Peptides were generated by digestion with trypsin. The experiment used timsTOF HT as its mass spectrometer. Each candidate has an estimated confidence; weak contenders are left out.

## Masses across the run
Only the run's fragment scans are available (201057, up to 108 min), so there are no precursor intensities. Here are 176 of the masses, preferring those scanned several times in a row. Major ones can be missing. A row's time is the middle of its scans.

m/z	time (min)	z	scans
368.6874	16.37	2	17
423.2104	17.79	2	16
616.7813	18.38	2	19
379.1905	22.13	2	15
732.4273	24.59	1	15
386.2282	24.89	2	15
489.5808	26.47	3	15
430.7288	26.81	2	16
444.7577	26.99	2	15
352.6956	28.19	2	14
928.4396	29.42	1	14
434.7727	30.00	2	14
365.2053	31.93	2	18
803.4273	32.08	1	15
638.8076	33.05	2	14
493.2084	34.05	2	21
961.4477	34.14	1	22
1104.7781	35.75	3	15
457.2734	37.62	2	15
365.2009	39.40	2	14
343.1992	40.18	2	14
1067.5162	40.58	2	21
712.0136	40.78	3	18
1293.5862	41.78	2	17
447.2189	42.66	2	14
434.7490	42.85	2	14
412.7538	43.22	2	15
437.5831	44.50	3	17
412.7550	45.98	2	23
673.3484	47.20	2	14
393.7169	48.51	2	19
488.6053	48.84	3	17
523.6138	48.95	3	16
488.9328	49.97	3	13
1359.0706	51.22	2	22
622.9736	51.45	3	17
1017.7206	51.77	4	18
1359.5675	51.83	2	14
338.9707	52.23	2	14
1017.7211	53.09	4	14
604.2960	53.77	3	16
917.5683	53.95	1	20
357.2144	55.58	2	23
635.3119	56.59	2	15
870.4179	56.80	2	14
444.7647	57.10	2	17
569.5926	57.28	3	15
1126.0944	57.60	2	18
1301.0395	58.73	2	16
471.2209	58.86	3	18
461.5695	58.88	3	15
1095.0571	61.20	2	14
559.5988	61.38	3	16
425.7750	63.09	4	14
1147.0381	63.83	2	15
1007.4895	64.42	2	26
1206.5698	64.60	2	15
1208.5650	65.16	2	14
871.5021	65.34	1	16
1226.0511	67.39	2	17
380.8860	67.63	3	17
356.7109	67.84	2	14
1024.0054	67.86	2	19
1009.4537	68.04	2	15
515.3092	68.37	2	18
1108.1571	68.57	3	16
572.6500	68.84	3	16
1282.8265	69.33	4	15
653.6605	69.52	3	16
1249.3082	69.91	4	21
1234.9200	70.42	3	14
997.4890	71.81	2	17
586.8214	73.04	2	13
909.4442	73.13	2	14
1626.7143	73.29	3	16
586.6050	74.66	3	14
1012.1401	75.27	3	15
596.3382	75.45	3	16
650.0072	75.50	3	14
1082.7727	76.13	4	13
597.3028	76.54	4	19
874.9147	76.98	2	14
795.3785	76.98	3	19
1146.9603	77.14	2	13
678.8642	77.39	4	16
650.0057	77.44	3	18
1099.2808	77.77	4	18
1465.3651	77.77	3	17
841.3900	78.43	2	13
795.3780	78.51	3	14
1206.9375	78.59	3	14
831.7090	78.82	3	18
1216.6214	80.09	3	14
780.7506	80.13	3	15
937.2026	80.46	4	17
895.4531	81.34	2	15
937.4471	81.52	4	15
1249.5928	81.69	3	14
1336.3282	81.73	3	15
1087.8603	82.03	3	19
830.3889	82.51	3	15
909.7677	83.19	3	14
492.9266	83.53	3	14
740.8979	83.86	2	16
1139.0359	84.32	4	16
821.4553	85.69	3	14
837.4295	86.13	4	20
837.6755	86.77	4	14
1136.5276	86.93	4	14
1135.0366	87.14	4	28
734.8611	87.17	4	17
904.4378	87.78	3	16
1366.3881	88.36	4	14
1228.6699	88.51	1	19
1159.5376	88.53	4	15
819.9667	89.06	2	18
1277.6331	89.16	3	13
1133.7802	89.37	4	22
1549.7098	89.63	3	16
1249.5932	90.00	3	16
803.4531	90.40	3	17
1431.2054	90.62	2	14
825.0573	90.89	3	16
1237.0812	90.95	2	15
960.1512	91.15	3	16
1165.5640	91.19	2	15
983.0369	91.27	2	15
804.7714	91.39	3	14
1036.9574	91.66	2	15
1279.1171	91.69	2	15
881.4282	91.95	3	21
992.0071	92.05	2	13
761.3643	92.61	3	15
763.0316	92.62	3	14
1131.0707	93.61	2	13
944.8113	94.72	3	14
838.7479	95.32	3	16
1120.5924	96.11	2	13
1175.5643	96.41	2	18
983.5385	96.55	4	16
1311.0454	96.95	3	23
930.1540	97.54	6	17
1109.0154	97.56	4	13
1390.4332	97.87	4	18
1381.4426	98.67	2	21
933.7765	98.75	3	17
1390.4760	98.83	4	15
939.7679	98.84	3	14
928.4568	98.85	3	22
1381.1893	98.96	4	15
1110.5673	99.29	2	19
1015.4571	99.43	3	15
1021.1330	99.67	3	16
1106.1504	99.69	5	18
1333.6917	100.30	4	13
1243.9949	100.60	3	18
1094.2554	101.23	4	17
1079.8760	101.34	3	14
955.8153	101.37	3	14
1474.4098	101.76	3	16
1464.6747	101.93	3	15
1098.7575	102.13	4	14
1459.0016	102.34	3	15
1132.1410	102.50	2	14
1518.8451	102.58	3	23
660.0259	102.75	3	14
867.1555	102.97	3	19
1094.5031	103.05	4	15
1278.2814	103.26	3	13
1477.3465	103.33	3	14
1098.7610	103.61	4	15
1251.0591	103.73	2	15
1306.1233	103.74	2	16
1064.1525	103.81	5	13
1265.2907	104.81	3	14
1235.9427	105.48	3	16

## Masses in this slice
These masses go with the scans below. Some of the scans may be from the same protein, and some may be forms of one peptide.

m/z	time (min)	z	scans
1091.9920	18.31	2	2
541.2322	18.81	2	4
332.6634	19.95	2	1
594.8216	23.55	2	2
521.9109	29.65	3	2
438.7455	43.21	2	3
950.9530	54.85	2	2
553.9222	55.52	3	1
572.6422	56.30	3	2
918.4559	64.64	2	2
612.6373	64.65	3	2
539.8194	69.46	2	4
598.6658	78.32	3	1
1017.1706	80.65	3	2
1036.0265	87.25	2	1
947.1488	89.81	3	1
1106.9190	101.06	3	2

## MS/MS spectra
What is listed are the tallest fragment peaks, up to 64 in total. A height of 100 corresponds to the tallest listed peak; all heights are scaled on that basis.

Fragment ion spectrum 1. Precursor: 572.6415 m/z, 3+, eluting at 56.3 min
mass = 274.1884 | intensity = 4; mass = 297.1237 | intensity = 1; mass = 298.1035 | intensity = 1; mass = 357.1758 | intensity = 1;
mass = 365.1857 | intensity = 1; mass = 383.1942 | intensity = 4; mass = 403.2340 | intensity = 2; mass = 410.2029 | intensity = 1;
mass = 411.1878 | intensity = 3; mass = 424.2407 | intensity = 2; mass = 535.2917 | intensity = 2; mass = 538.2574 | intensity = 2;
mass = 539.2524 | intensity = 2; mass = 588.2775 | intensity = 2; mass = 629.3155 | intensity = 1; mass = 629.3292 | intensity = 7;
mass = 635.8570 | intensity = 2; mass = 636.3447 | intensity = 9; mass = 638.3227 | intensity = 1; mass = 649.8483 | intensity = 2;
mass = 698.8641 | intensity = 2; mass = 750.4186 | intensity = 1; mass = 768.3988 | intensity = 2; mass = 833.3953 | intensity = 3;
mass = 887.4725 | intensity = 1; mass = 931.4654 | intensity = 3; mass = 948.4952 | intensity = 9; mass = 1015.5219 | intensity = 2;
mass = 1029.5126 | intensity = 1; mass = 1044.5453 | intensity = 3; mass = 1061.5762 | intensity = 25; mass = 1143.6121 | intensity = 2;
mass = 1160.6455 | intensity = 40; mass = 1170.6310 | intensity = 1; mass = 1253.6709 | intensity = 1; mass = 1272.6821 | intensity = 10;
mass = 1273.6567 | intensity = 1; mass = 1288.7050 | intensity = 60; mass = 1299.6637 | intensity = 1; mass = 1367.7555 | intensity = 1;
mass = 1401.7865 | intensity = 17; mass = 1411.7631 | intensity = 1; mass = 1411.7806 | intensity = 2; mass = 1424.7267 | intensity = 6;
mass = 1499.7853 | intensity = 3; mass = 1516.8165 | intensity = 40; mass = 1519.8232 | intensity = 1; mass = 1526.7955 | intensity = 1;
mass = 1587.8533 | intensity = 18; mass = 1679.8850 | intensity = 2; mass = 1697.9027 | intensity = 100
Interpretation: QADIQVLYRPEEVR 99%
Explained peaks: y2 274.19, b3-H2O 297.12, b3-NH3 298.10, internal-DIQ 357.18, y3 403.23, b4-H2O 410.20, b4-NH3 411.19, b9-H2O²⁺ 535.29, b5-NH3 539.25, y5 629.33, y10-H2O²⁺ 635.86, y10-NH3²⁺ 636.34, b6-NH3 638.32, b7-H2O 750.42, y6-NH3 768.40, y7-NH3 931.47, y7 948.50, y8-NH3 1044.55, y8 1061.58, y9-NH3 1143.61, y9 1160.65, y10 1288.71, y11 1401.79, b12-H2O 1424.73, y12-NH3 1499.79, y12 1516.82, y13 1587.85

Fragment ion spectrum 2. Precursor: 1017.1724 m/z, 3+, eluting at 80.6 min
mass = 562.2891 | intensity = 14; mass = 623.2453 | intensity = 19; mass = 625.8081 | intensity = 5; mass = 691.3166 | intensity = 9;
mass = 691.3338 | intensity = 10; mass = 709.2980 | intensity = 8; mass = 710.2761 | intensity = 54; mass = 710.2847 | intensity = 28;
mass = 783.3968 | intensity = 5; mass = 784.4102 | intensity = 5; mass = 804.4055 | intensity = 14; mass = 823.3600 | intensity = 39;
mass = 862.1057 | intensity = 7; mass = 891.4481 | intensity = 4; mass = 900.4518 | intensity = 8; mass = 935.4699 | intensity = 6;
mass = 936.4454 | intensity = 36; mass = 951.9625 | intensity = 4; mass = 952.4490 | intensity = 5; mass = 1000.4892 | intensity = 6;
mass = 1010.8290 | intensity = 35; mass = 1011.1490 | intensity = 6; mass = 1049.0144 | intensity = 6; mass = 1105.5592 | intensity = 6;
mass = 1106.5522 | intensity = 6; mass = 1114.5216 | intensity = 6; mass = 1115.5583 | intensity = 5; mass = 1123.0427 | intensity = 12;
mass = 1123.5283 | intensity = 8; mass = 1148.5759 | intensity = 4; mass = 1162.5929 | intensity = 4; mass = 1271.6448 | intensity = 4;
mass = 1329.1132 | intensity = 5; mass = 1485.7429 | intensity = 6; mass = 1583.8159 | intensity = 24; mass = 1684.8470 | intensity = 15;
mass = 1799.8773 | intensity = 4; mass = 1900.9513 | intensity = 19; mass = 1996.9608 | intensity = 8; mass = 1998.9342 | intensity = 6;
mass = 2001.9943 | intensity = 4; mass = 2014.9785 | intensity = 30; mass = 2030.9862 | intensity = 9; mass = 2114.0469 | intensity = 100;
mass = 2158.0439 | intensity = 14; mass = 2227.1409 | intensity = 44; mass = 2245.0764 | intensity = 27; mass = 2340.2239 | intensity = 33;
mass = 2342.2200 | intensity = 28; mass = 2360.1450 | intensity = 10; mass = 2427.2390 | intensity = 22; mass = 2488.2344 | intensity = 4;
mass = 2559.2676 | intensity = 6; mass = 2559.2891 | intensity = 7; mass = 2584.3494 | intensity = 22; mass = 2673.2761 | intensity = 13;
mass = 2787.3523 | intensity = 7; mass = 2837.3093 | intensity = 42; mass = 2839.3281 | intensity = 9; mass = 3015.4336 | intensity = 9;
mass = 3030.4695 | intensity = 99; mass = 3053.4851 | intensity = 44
Interpretation: VLYDAEISQIHQSVTDTNVILSMDNSR(+0.98) 80% / VLYDAEISQIHQSVTDTNVILSMDN(+0.98)SR 10%
The fragments leave the site open.
From: Keratin, type II cytoskeletal 2 epidermal (KRT2, P35908, Homo sapiens) (or a close relative), a common contaminant
Explained peaks (first sequence): b5 562.29, y5 623.25, y11²⁺ 625.81, b6 691.33, y6 710.28, b14-H2O²⁺ 783.40, b7 804.41, y7 823.36, b8 891.45, b16²⁺ 900.45, y8 936.45, precursor-H2O³⁺ 1011.15, b19-NH3²⁺ 1049.01, b20-NH3²⁺ 1105.56, y20-H2O²⁺ 1114.52, b10-NH3 1115.56, y20²⁺ 1123.53, y24-NH3²⁺ 1329.11, b14 1583.82, b15 1684.85, b16 1799.88, b17 1900.95, b18-H2O 1996.96, b18 2014.98, y18 2030.99, b19 2114.05, b20 2227.14, b21 2340.22, b22 2427.24, y22 2488.23, y23 2559.27, b24 2673.28, b25 2787.35, y25 2837.31

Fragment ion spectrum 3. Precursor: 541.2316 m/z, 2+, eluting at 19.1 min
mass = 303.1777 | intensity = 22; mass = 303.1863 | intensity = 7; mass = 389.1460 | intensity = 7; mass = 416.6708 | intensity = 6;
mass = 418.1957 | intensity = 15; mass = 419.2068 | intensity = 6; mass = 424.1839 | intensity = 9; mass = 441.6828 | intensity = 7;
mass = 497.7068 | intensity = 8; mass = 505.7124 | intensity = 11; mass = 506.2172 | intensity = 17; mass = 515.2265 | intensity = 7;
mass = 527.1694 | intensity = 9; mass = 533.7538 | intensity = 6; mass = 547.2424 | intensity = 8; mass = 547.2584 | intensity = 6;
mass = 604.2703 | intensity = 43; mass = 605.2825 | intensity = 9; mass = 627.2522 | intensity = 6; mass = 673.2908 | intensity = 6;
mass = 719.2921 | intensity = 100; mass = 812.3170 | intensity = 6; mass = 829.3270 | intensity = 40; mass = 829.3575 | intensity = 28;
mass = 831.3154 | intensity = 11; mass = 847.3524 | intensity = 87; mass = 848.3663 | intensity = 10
Interpretation: AYQDGEDQR 99%
Explained peaks: y2 303.18, y7²⁺ 424.18, y8²⁺ 505.71, y4 547.24, y5 604.27, y6 719.29, y7-H2O 829.36, y7 847.35

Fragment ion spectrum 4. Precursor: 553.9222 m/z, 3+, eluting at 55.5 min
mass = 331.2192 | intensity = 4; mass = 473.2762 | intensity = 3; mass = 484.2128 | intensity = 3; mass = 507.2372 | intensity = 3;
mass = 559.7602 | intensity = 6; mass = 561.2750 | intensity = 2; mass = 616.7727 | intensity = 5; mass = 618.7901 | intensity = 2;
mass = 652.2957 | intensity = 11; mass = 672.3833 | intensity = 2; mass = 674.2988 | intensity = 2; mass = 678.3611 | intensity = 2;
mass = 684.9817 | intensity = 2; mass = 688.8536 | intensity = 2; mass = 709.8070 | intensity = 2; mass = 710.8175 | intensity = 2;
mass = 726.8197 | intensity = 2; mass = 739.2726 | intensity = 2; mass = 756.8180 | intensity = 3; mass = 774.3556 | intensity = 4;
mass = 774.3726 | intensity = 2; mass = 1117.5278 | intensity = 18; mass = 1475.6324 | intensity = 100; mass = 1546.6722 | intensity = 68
Interpretation: LAGDADSPWWDDRR 99%
Explained peaks: y2 331.22, y7-NH3²⁺ 507.24, y4 561.28, y9²⁺ 616.77, y10²⁺ 652.30, y11²⁺ 709.81, y8 1117.53, y12 1475.63, y13 1546.67

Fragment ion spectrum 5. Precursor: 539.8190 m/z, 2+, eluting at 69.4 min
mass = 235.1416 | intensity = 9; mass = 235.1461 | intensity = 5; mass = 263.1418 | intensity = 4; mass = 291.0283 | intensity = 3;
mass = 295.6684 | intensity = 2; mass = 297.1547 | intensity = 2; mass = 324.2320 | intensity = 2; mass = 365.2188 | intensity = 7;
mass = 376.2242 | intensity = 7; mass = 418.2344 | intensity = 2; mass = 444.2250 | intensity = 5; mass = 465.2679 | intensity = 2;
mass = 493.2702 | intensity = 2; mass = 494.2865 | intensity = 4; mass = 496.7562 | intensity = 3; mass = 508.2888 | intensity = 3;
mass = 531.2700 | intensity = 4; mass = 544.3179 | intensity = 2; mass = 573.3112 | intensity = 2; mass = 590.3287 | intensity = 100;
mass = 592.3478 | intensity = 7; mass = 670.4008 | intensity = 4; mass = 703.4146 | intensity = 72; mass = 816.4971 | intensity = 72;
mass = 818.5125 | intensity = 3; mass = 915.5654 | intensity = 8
Interpretation: YVILPQAFK 99%
Explained peaks: a2 235.15, b2 263.14, y5²⁺ 295.67, internal-PQA 297.15, y3 365.22, b3 376.22, internal-PQAF 444.23, y5 590.33, y6 703.41, y7 816.50, y8 915.57

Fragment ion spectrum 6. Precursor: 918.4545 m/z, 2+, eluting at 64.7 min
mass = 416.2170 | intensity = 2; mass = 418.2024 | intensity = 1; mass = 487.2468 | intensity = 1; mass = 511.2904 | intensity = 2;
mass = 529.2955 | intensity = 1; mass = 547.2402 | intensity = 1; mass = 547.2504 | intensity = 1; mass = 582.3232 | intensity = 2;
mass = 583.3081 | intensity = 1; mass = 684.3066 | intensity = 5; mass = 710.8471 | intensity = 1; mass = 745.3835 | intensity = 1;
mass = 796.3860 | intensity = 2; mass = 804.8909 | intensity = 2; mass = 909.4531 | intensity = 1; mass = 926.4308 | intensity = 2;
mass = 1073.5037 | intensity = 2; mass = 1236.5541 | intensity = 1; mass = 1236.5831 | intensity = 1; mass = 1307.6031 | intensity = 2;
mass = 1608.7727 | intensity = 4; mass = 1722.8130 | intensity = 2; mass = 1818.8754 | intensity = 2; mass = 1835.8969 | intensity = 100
Interpretation: LNTSLAYFEIHEENR 99%
Explained peaks: b4 416.22, y3 418.20, b5-H2O 511.29, b5 529.30, y4 547.25, b6-H2O 582.32, b6-NH3 583.31, y5 684.31, y11²⁺ 710.85, b7-H2O 745.38, y13-NH3²⁺ 796.39, y13²⁺ 804.89, precursor-H2O²⁺ 909.45, y7 926.43, y8 1073.50, y9 1236.55, y10 1307.60, y13 1608.77, y14 1722.81, precursor 1835.90

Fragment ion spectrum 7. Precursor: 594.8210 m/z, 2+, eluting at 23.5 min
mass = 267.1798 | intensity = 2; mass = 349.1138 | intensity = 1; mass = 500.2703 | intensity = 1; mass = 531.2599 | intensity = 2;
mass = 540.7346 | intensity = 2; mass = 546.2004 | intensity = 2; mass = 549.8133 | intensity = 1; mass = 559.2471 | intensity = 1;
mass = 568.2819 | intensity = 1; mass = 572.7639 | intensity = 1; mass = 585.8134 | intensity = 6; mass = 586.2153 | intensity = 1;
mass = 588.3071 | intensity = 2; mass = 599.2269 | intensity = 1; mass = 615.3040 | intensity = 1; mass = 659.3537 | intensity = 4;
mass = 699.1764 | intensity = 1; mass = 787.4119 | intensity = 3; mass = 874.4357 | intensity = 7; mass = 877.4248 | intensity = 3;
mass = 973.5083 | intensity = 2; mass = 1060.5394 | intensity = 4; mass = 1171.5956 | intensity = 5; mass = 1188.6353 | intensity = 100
Interpretation: KSVSQAEGNIR 98%
Explained peaks: precursor-H2O²⁺ 585.81, y5 588.31, y6 659.35, y7 787.41, y8 874.44, y9 973.51, y10 1060.54, precursor 1188.64

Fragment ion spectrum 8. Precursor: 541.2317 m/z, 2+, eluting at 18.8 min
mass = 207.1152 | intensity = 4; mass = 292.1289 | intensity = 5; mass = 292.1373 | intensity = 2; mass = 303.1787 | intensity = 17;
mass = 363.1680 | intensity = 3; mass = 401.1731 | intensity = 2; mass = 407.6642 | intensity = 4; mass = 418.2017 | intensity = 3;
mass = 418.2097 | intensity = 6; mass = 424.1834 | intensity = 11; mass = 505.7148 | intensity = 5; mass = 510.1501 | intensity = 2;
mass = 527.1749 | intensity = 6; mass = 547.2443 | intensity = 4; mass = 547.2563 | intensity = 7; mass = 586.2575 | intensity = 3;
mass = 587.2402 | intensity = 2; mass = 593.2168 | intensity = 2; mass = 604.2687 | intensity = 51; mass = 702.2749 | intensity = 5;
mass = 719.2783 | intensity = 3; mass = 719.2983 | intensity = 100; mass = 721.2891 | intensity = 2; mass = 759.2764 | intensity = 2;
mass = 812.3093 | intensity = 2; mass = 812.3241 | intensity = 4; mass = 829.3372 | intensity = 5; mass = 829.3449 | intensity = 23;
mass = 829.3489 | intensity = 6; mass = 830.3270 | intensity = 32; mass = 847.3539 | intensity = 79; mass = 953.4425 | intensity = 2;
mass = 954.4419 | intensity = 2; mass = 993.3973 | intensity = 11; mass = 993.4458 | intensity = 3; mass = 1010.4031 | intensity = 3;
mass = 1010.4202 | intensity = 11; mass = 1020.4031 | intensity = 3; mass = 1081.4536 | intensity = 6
Same precursor as scan 3 and at about the same time. Shared peaks include that scan's y2, y4, y5, y6, y7, y7²⁺ and y8²⁺.
Interpretation: AYQDGEDQR 99%
Explained peaks: a2 207.12, internal-YQ 292.13, y2 303.18, b3 363.17, y3-NH3 401.17, y3 418.20, y7²⁺ 424.18, y8²⁺ 505.71, y4 547.24, y5-H2O 586.26, y5-NH3 587.24, y5 604.27, y6-NH3 702.27, y6 719.30, y7-H2O 829.34, y7-NH3 830.33, y7 847.35, y8-NH3 993.40, y8 1010.42, precursor 1081.45

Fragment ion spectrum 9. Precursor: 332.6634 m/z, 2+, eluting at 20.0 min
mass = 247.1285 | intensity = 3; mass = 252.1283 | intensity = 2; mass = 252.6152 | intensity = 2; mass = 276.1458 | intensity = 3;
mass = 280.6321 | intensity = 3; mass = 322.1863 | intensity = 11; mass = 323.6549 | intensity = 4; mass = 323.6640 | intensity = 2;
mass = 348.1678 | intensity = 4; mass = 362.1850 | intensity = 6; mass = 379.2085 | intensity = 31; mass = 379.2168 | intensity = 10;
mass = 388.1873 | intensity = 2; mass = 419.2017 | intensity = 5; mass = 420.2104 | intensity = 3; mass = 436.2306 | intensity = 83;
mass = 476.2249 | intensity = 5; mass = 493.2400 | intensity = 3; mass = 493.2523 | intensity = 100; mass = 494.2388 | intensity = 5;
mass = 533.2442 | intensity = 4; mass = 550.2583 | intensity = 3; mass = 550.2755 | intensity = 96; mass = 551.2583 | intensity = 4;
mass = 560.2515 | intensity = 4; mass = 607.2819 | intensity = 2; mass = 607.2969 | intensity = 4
Interpretation: GGGGGGFR 99%
From: Keratin, type II cytoskeletal 2 epidermal (KRT2, P35908, Homo sapiens) (or a close relative), a common contaminant
Explained peaks: y5²⁺ 247.13, y2 322.19, precursor-H2O²⁺ 323.65, y3-NH3 362.19, y3 379.21, y4-NH3 419.20, y4 436.23, y5-NH3 476.22, y5 493.25, y6-NH3 533.24, y6 550.28, y7 607.30

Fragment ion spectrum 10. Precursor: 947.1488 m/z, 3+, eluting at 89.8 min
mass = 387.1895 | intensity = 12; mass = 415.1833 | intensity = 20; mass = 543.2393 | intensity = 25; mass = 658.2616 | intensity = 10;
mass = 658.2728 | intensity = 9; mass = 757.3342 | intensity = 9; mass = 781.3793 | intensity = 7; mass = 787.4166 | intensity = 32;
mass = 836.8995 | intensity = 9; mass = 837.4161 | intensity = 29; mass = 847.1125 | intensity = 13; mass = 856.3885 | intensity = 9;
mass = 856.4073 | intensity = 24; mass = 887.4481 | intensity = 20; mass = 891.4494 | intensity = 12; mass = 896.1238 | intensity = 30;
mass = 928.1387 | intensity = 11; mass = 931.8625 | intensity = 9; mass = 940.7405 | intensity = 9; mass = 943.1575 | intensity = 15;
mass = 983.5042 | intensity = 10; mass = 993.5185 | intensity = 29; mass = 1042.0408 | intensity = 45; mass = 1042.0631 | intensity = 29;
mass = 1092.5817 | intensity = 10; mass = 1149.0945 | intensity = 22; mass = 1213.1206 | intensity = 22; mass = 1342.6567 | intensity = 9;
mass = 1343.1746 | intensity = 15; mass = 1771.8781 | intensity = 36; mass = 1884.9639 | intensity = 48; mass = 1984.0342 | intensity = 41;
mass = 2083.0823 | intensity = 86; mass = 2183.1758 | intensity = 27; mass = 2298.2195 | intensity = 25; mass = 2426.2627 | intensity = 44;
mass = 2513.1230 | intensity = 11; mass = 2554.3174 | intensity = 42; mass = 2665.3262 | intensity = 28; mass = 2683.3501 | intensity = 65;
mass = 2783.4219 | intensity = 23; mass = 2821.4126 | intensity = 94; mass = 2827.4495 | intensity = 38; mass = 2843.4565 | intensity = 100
Interpretation: GVEEQDVVVLVDDHEYLLPIDSIDK 90%
Explained peaks: a4 387.19, b4 415.18, b5 543.24, b6 658.27, b7 757.33, y7 787.42, y14²⁺ 836.90, b8 856.41, y24³⁺ 928.14, y17-H2O²⁺ 983.50, y18²⁺ 1042.04, y20²⁺ 1149.09, y21²⁺ 1213.12, y15 1771.88, y16 1884.96, y17 1984.03, y18 2083.08, y22 2554.32, y23-H2O 2665.33, y23 2683.35

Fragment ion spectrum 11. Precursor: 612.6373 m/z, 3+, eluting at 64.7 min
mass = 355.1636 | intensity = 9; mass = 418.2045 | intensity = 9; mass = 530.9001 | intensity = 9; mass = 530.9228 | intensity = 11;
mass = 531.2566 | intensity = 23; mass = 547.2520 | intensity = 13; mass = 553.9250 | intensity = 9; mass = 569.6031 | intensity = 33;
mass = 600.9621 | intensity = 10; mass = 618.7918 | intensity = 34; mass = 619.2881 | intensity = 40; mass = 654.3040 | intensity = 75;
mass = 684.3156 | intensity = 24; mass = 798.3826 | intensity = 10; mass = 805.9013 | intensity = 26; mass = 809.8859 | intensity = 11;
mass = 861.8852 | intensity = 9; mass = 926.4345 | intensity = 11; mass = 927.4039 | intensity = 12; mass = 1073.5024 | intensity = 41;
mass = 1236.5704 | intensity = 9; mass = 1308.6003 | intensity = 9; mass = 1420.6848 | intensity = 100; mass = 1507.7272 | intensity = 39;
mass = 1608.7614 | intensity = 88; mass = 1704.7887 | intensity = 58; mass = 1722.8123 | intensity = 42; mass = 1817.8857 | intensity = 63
The same neutral mass as scan 6, at another charge and at about the same time. The peaks in common include scan 6's y3, y4, y5, y7, y8, y9, y13 and y14.
Interpretation: LNTSLAYFEIHEENR 99%
Explained peaks: y3 418.20, y4 547.25, y9²⁺ 618.79, y9²⁺ M+1 619.29, y10²⁺ 654.30, y5 684.32, y7 926.43, y8 1073.50, y9 1236.57, y11 1420.68, y12 1507.73, y13 1608.76, y14-H2O 1704.79, y14 1722.81

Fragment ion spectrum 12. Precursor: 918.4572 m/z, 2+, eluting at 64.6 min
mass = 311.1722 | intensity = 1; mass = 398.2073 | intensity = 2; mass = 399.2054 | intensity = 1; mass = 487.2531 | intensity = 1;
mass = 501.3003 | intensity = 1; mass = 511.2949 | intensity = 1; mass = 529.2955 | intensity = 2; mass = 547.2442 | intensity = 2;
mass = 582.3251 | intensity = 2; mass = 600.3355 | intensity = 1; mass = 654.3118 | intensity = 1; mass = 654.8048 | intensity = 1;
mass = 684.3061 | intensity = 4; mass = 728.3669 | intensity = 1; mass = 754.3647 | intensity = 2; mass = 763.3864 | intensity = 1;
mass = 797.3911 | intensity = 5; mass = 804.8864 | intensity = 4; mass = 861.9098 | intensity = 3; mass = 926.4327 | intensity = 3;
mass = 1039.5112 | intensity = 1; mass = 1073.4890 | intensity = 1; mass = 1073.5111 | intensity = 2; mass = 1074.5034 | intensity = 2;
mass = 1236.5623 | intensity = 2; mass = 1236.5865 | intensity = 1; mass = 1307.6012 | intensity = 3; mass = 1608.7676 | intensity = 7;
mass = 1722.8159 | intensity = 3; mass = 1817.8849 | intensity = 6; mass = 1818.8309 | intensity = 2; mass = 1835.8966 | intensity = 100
Same precursor as scan 6 and at about the same time. Recurring here: scan 6's y5, y7, y8, y9, y10, y13, y13²⁺ and y14.
Interpretation: LNTSLAYFEIHEENR 99%
Explained peaks: b3-H2O 311.17, b4-H2O 398.21, a5 501.30, b5 529.30, y4 547.24, b6-H2O 582.33, b6 600.34, y10²⁺ 654.31, y5 684.31, y12²⁺ 754.36, y6 797.39, y13²⁺ 804.89, y14²⁺ 861.91, y7 926.43, b9 1039.51, y8 1073.51, y9 1236.56, y10 1307.60, y13 1608.77, y14 1722.82, precursor 1835.90

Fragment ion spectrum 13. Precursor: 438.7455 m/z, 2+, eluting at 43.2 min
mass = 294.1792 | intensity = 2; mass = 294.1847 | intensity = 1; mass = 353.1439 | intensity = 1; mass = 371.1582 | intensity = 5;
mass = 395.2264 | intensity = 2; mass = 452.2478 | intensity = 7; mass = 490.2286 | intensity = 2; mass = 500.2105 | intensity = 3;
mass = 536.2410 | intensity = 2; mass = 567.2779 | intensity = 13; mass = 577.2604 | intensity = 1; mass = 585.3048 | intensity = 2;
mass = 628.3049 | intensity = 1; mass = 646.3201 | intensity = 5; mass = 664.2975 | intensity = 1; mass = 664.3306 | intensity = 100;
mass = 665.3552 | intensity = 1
Interpretation: VIPDGTFK 99%
Explained peaks: y2 294.18, y3 395.23, y4 452.25, y5 567.28, y6-H2O 646.32, y6 664.33

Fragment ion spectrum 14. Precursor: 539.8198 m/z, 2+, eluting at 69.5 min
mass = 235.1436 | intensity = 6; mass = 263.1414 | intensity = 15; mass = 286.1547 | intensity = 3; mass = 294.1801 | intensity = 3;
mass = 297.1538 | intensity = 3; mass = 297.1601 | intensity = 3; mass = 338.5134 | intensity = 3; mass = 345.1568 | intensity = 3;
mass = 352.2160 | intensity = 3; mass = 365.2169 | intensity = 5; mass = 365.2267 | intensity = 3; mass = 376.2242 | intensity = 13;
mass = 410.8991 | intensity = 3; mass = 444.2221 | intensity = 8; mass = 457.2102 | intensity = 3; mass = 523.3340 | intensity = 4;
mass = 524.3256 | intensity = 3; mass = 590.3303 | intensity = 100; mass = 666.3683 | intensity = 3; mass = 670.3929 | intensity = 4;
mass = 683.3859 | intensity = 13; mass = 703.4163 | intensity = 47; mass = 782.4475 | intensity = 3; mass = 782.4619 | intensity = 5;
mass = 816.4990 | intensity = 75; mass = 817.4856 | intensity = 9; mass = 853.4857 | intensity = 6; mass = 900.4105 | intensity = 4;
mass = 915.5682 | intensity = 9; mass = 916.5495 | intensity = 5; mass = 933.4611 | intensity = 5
The same precursor as scan 5 and at about the same time. The peaks in common include that scan's b2, b3, y3, y5, y6, y7 and y8.
Interpretation: YVILPQAFK 99%
Explained peaks: a2 235.14, b2 263.14, y2 294.18, internal-PQA 297.15, y3 365.22, b3 376.22, internal-PQAF 444.22, y5 590.33, y6 703.42, y7 816.50, y8 915.57

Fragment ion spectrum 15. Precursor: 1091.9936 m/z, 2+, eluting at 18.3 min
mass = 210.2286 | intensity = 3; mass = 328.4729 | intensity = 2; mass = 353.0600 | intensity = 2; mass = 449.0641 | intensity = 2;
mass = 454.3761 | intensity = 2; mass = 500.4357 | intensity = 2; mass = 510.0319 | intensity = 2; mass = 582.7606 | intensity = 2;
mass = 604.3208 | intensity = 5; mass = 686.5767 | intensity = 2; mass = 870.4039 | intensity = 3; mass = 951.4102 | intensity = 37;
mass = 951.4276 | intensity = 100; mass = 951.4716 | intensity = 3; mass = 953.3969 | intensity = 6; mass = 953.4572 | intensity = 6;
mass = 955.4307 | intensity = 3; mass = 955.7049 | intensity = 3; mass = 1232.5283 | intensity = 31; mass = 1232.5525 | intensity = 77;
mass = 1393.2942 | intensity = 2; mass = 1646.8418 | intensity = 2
Interpretation: unknown

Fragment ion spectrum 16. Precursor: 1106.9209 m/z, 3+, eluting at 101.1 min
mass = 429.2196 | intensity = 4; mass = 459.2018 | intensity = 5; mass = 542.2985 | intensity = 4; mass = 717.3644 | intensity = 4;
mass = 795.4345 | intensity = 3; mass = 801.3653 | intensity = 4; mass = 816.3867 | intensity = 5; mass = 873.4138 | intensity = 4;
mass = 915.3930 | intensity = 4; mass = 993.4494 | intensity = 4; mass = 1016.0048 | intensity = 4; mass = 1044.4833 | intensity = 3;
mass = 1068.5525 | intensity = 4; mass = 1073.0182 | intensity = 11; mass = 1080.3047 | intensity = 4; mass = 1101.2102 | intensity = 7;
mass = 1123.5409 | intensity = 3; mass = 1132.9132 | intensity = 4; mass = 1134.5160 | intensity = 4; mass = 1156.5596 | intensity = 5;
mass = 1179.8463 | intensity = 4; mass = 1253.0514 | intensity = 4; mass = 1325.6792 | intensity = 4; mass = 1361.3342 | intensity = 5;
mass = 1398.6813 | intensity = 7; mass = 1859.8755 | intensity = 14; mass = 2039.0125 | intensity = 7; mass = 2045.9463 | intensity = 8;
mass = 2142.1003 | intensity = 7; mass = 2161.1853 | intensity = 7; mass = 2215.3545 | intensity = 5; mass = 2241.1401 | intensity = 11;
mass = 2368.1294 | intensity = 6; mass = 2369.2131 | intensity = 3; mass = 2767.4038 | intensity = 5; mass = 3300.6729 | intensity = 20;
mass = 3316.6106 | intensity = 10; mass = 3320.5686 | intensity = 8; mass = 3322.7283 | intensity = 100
Interpretation: WELLQQM(+15.99)NVGTRPINLEPIFQGYIDSLK 60%
From: Keratin, type II cytoskeletal 2 epidermal (KRT2, P35908, Homo sapiens) (or a close relative), a common contaminant, if the peptide is right
Explained peaks: b3 429.22, b4 542.30, y7 795.43, b18²⁺ 1068.55, b17 2039.01, y19 2161.19

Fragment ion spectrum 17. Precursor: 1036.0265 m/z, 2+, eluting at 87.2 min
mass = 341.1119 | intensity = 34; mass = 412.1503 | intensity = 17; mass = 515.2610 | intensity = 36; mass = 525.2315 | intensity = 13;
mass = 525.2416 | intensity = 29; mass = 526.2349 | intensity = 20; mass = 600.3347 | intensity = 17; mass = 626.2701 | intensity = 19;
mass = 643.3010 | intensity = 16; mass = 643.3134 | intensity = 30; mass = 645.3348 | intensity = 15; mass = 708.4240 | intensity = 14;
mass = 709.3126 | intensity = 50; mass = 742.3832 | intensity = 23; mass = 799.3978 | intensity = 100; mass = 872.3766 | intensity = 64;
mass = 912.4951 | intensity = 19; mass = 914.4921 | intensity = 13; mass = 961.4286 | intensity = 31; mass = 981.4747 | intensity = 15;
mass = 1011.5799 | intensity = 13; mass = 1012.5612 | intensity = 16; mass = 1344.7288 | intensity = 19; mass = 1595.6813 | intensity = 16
Interpretation: GN(-17.03)GEALTTYAVVLGVQPQDR 70%
Explained peaks: b4 341.11, b5 412.15, y4 515.26, b6 525.23, b7 626.27, y5 643.31, b8-H2O 709.31, y6 742.38, y7 799.40, b9-H2O 872.38, y8 912.50, b10 961.43, y12 1344.73

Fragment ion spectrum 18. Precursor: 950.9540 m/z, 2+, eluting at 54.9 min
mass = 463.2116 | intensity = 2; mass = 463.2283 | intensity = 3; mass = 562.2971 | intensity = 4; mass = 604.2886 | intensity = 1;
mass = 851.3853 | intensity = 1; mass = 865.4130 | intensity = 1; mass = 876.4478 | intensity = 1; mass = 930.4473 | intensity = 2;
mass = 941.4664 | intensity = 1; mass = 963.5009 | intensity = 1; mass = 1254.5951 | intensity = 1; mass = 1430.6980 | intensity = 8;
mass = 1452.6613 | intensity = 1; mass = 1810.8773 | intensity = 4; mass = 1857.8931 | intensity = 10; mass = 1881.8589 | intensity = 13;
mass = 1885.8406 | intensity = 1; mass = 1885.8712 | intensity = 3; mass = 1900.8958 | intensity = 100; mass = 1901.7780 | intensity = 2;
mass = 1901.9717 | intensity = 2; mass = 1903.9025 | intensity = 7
Interpretation: GGGGGGFR(+0.98)GFSSGSAVVSGGSR 30%
From: Keratin, type II cytoskeletal 2 epidermal (KRT2, P35908, Homo sapiens) (or a close relative), a common contaminant, if the peptide is right
Explained peaks: y5 463.23, y6 562.30, b10 851.39, y19²⁺ 865.41, y10 876.45, y11 963.50, y14 1254.60, precursor 1900.90

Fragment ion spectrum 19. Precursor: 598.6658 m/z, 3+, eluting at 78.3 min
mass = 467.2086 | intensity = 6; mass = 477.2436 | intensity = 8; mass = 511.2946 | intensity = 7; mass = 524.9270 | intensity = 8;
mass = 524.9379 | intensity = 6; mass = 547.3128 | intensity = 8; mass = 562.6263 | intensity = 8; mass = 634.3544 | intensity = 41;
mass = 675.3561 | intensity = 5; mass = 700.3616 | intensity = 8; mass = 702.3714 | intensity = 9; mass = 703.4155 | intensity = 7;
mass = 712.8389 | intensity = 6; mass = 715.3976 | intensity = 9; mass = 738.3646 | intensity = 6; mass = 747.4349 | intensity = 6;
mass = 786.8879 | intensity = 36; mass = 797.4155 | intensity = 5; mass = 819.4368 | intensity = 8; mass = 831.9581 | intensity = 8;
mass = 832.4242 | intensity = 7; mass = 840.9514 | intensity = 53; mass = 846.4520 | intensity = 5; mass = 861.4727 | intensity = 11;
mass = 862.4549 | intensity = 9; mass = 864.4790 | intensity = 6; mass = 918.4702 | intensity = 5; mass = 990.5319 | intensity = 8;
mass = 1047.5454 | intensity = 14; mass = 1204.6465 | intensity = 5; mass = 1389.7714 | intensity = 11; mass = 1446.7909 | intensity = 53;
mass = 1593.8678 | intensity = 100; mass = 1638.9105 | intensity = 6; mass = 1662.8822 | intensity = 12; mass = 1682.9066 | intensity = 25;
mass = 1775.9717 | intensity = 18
Interpretation: LSFGK(+57.02)LTGADLSFGPVK 80%
Explained peaks: internal-SFGK(+57.02) 477.24, y6 634.35, b6 703.42, y14-NH3²⁺ 715.40, y7 747.43, y16-H2O²⁺ 831.96, y16-NH3²⁺ 832.42, y16²⁺ 840.95, b8 861.47, y8 862.45, y10 990.53, b10 1047.55, y12 1204.65, y13 1389.77, y14 1446.79, y15 1593.87, y16-H2O 1662.88

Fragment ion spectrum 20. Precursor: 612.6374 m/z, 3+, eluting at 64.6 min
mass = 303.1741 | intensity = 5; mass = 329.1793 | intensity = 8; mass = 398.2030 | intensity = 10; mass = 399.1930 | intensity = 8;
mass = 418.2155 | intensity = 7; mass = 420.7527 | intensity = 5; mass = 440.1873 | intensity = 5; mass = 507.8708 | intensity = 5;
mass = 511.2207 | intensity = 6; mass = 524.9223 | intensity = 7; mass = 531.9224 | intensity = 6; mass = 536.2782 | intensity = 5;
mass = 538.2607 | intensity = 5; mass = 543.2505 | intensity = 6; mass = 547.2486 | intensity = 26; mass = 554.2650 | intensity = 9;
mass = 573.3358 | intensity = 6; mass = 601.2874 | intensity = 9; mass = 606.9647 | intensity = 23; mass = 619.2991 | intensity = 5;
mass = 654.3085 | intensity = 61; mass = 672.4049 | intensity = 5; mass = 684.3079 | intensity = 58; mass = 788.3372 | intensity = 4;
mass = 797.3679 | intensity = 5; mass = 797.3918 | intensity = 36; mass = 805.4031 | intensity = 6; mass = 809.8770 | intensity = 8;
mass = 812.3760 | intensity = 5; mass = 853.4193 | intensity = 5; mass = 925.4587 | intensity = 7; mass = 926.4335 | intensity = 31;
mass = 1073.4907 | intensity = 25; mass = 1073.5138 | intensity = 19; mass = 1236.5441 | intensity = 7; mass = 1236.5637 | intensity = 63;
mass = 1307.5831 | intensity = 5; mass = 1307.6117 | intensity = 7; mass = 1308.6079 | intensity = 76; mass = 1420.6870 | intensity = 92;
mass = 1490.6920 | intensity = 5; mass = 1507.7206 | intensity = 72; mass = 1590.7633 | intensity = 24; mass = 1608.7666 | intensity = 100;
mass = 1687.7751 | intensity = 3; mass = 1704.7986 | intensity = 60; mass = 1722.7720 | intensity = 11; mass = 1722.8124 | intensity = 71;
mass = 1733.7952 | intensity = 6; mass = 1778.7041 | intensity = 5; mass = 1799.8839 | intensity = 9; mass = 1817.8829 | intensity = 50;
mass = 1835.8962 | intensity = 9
The same precursor as scan 11 and at about the same time. Recurring here: scan 11's y5, y7, y9, y10²⁺, y11, y12, y13 and y14.
Interpretation: LNTSLAYFEIHEENR 99%
Explained peaks: b3 329.18, b4-H2O 398.20, internal-AYFE 511.22, y4 547.25, precursor-NH3³⁺ 606.96, y10²⁺ 654.31, y5 684.31, y6 797.39, y7 926.43, y9 1236.56, y10 1307.61, y11 1420.69, y12-NH3 1490.69, y12 1507.72, y13-H2O 1590.76, y13 1608.77, y14-H2O 1704.80, y14 1722.81, precursor 1835.90

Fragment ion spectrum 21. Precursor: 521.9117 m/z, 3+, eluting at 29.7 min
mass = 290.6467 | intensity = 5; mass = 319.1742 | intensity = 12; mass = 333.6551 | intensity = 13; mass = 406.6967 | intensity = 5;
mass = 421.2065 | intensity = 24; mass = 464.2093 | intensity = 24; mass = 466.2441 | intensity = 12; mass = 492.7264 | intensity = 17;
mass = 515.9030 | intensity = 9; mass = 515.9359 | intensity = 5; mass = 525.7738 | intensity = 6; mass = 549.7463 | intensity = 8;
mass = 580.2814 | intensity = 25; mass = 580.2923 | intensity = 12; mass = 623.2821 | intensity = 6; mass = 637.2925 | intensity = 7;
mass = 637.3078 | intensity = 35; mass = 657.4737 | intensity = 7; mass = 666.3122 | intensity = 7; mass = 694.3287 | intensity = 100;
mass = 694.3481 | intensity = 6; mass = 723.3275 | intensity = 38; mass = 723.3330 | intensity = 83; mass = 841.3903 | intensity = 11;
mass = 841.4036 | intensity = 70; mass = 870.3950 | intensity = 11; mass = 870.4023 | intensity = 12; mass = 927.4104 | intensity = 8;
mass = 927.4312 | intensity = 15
Interpretation: SRHGGGGGGFGGGGFGSR 90%
From: Keratin, type II cytoskeletal 2 epidermal (KRT2, P35908, Homo sapiens) (or a close relative), a common contaminant
Explained peaks: y6²⁺ 290.65, y3 319.17, b8²⁺ 333.66, y9²⁺ 421.21, b11²⁺ 464.21, y4 466.24, b12²⁺ 492.73, precursor-H2O³⁺ 515.90, b14²⁺ 549.75, y6 580.28, b15²⁺ 623.28, y7 637.31, b8 666.31, y8 694.33, b9 723.33, y9 841.39, b10 870.40, b11 927.41

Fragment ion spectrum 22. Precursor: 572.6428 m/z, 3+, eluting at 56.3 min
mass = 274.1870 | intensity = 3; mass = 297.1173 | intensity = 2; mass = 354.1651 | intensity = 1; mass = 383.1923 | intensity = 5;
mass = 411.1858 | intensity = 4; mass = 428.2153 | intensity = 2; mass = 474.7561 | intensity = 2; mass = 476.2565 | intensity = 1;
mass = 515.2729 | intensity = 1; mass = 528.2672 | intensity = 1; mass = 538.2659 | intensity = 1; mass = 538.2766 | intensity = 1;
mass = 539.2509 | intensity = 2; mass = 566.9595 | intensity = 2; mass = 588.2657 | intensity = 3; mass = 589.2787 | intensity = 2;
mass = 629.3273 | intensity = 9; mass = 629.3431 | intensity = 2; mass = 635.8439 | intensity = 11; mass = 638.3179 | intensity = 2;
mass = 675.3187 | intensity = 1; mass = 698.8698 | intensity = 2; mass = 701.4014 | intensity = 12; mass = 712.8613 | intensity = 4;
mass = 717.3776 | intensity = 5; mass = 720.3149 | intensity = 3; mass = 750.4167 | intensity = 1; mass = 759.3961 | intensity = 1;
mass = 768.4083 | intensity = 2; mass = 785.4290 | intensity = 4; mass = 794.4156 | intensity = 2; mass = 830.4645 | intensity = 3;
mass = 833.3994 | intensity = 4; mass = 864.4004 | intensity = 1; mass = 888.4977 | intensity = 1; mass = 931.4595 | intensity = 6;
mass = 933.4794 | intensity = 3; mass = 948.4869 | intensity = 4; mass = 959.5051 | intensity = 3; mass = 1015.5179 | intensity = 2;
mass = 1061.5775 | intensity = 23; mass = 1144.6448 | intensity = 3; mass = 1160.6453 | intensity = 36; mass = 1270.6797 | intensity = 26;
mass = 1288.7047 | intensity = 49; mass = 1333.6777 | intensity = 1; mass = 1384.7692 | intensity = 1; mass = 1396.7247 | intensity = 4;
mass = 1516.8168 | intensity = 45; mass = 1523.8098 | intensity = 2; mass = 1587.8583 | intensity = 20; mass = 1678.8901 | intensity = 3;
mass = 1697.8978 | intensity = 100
The same precursor as scan 1 and at about the same time. The peaks in common include that scan's y2, y5, y7, y8, y9, y10, y12 and y13.
Interpretation: QADIQVLYRPEEVR 99%
Explained peaks: y2 274.19, b3-H2O 297.12, b4-NH3 411.19, b4 428.22, b5-H2O 538.27, b5-NH3 539.25, y5 629.33, b6-NH3 638.32, y11²⁺ 701.40, b12-H2O²⁺ 712.86, b7-H2O 750.42, y6-NH3 768.41, y6 785.43, y7-NH3 931.46, y7 948.49, y8 1061.58, y9 1160.65, y10 1288.70, y11-NH3 1384.77, y12 1516.82, y13 1587.86

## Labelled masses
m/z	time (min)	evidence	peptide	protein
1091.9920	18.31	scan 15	no label	-
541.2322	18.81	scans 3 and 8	AYQDGEDQR	-
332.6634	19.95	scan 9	GGGGGGFR	KRT2 of Homo sapiens (or a close relative), a contaminant
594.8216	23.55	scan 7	KSVSQAEGNIR	-
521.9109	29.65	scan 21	SRHGGGGGGFGGGGFGSR	KRT2 of Homo sapiens (or a close relative), a contaminant
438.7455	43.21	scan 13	VIPDGTFK	-
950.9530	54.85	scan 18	GGGGGGFR(+0.98)GFSSGSAVVSGGSR (only a guess)	KRT2 of Homo sapiens (or a close relative), a contaminant, if the peptide is right
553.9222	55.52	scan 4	LAGDADSPWWDDRR	-
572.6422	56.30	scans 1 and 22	QADIQVLYRPEEVR	-
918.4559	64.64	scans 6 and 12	LNTSLAYFEIHEENR	-
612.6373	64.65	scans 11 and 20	LNTSLAYFEIHEENR	-
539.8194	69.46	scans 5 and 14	YVILPQAFK	-
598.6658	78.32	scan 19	LSFGK(+57.02)LTGADLSFGPVK (uncertain)	-
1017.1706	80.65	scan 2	VLYDAEISQIHQSVTDTNVILSMDNSR(+0.98) (site uncertain)	KRT2 of Homo sapiens (or a close relative), a contaminant
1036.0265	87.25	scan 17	GN(-17.03)GEALTTYAVVLGVQPQDR (uncertain)	-
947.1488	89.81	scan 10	GVEEQDVVVLVDDHEYLLPIDSIDK	-
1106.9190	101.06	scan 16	WELLQQM(+15.99)NVGTRPINLEPIFQGYIDSLK (uncertain)	KRT2 of Homo sapiens (or a close relative), a contaminant, if the peptide is right

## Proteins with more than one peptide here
- Scans 2, 9 and 21: 3 peptides of Keratin, type II cytoskeletal 2 epidermal (KRT2, P35908, Homo sapiens), a common contaminant. These scans cover residues 13-20, 44-61 and 315-341 of its 639 residues. Scans 16 and 18 may belong here too.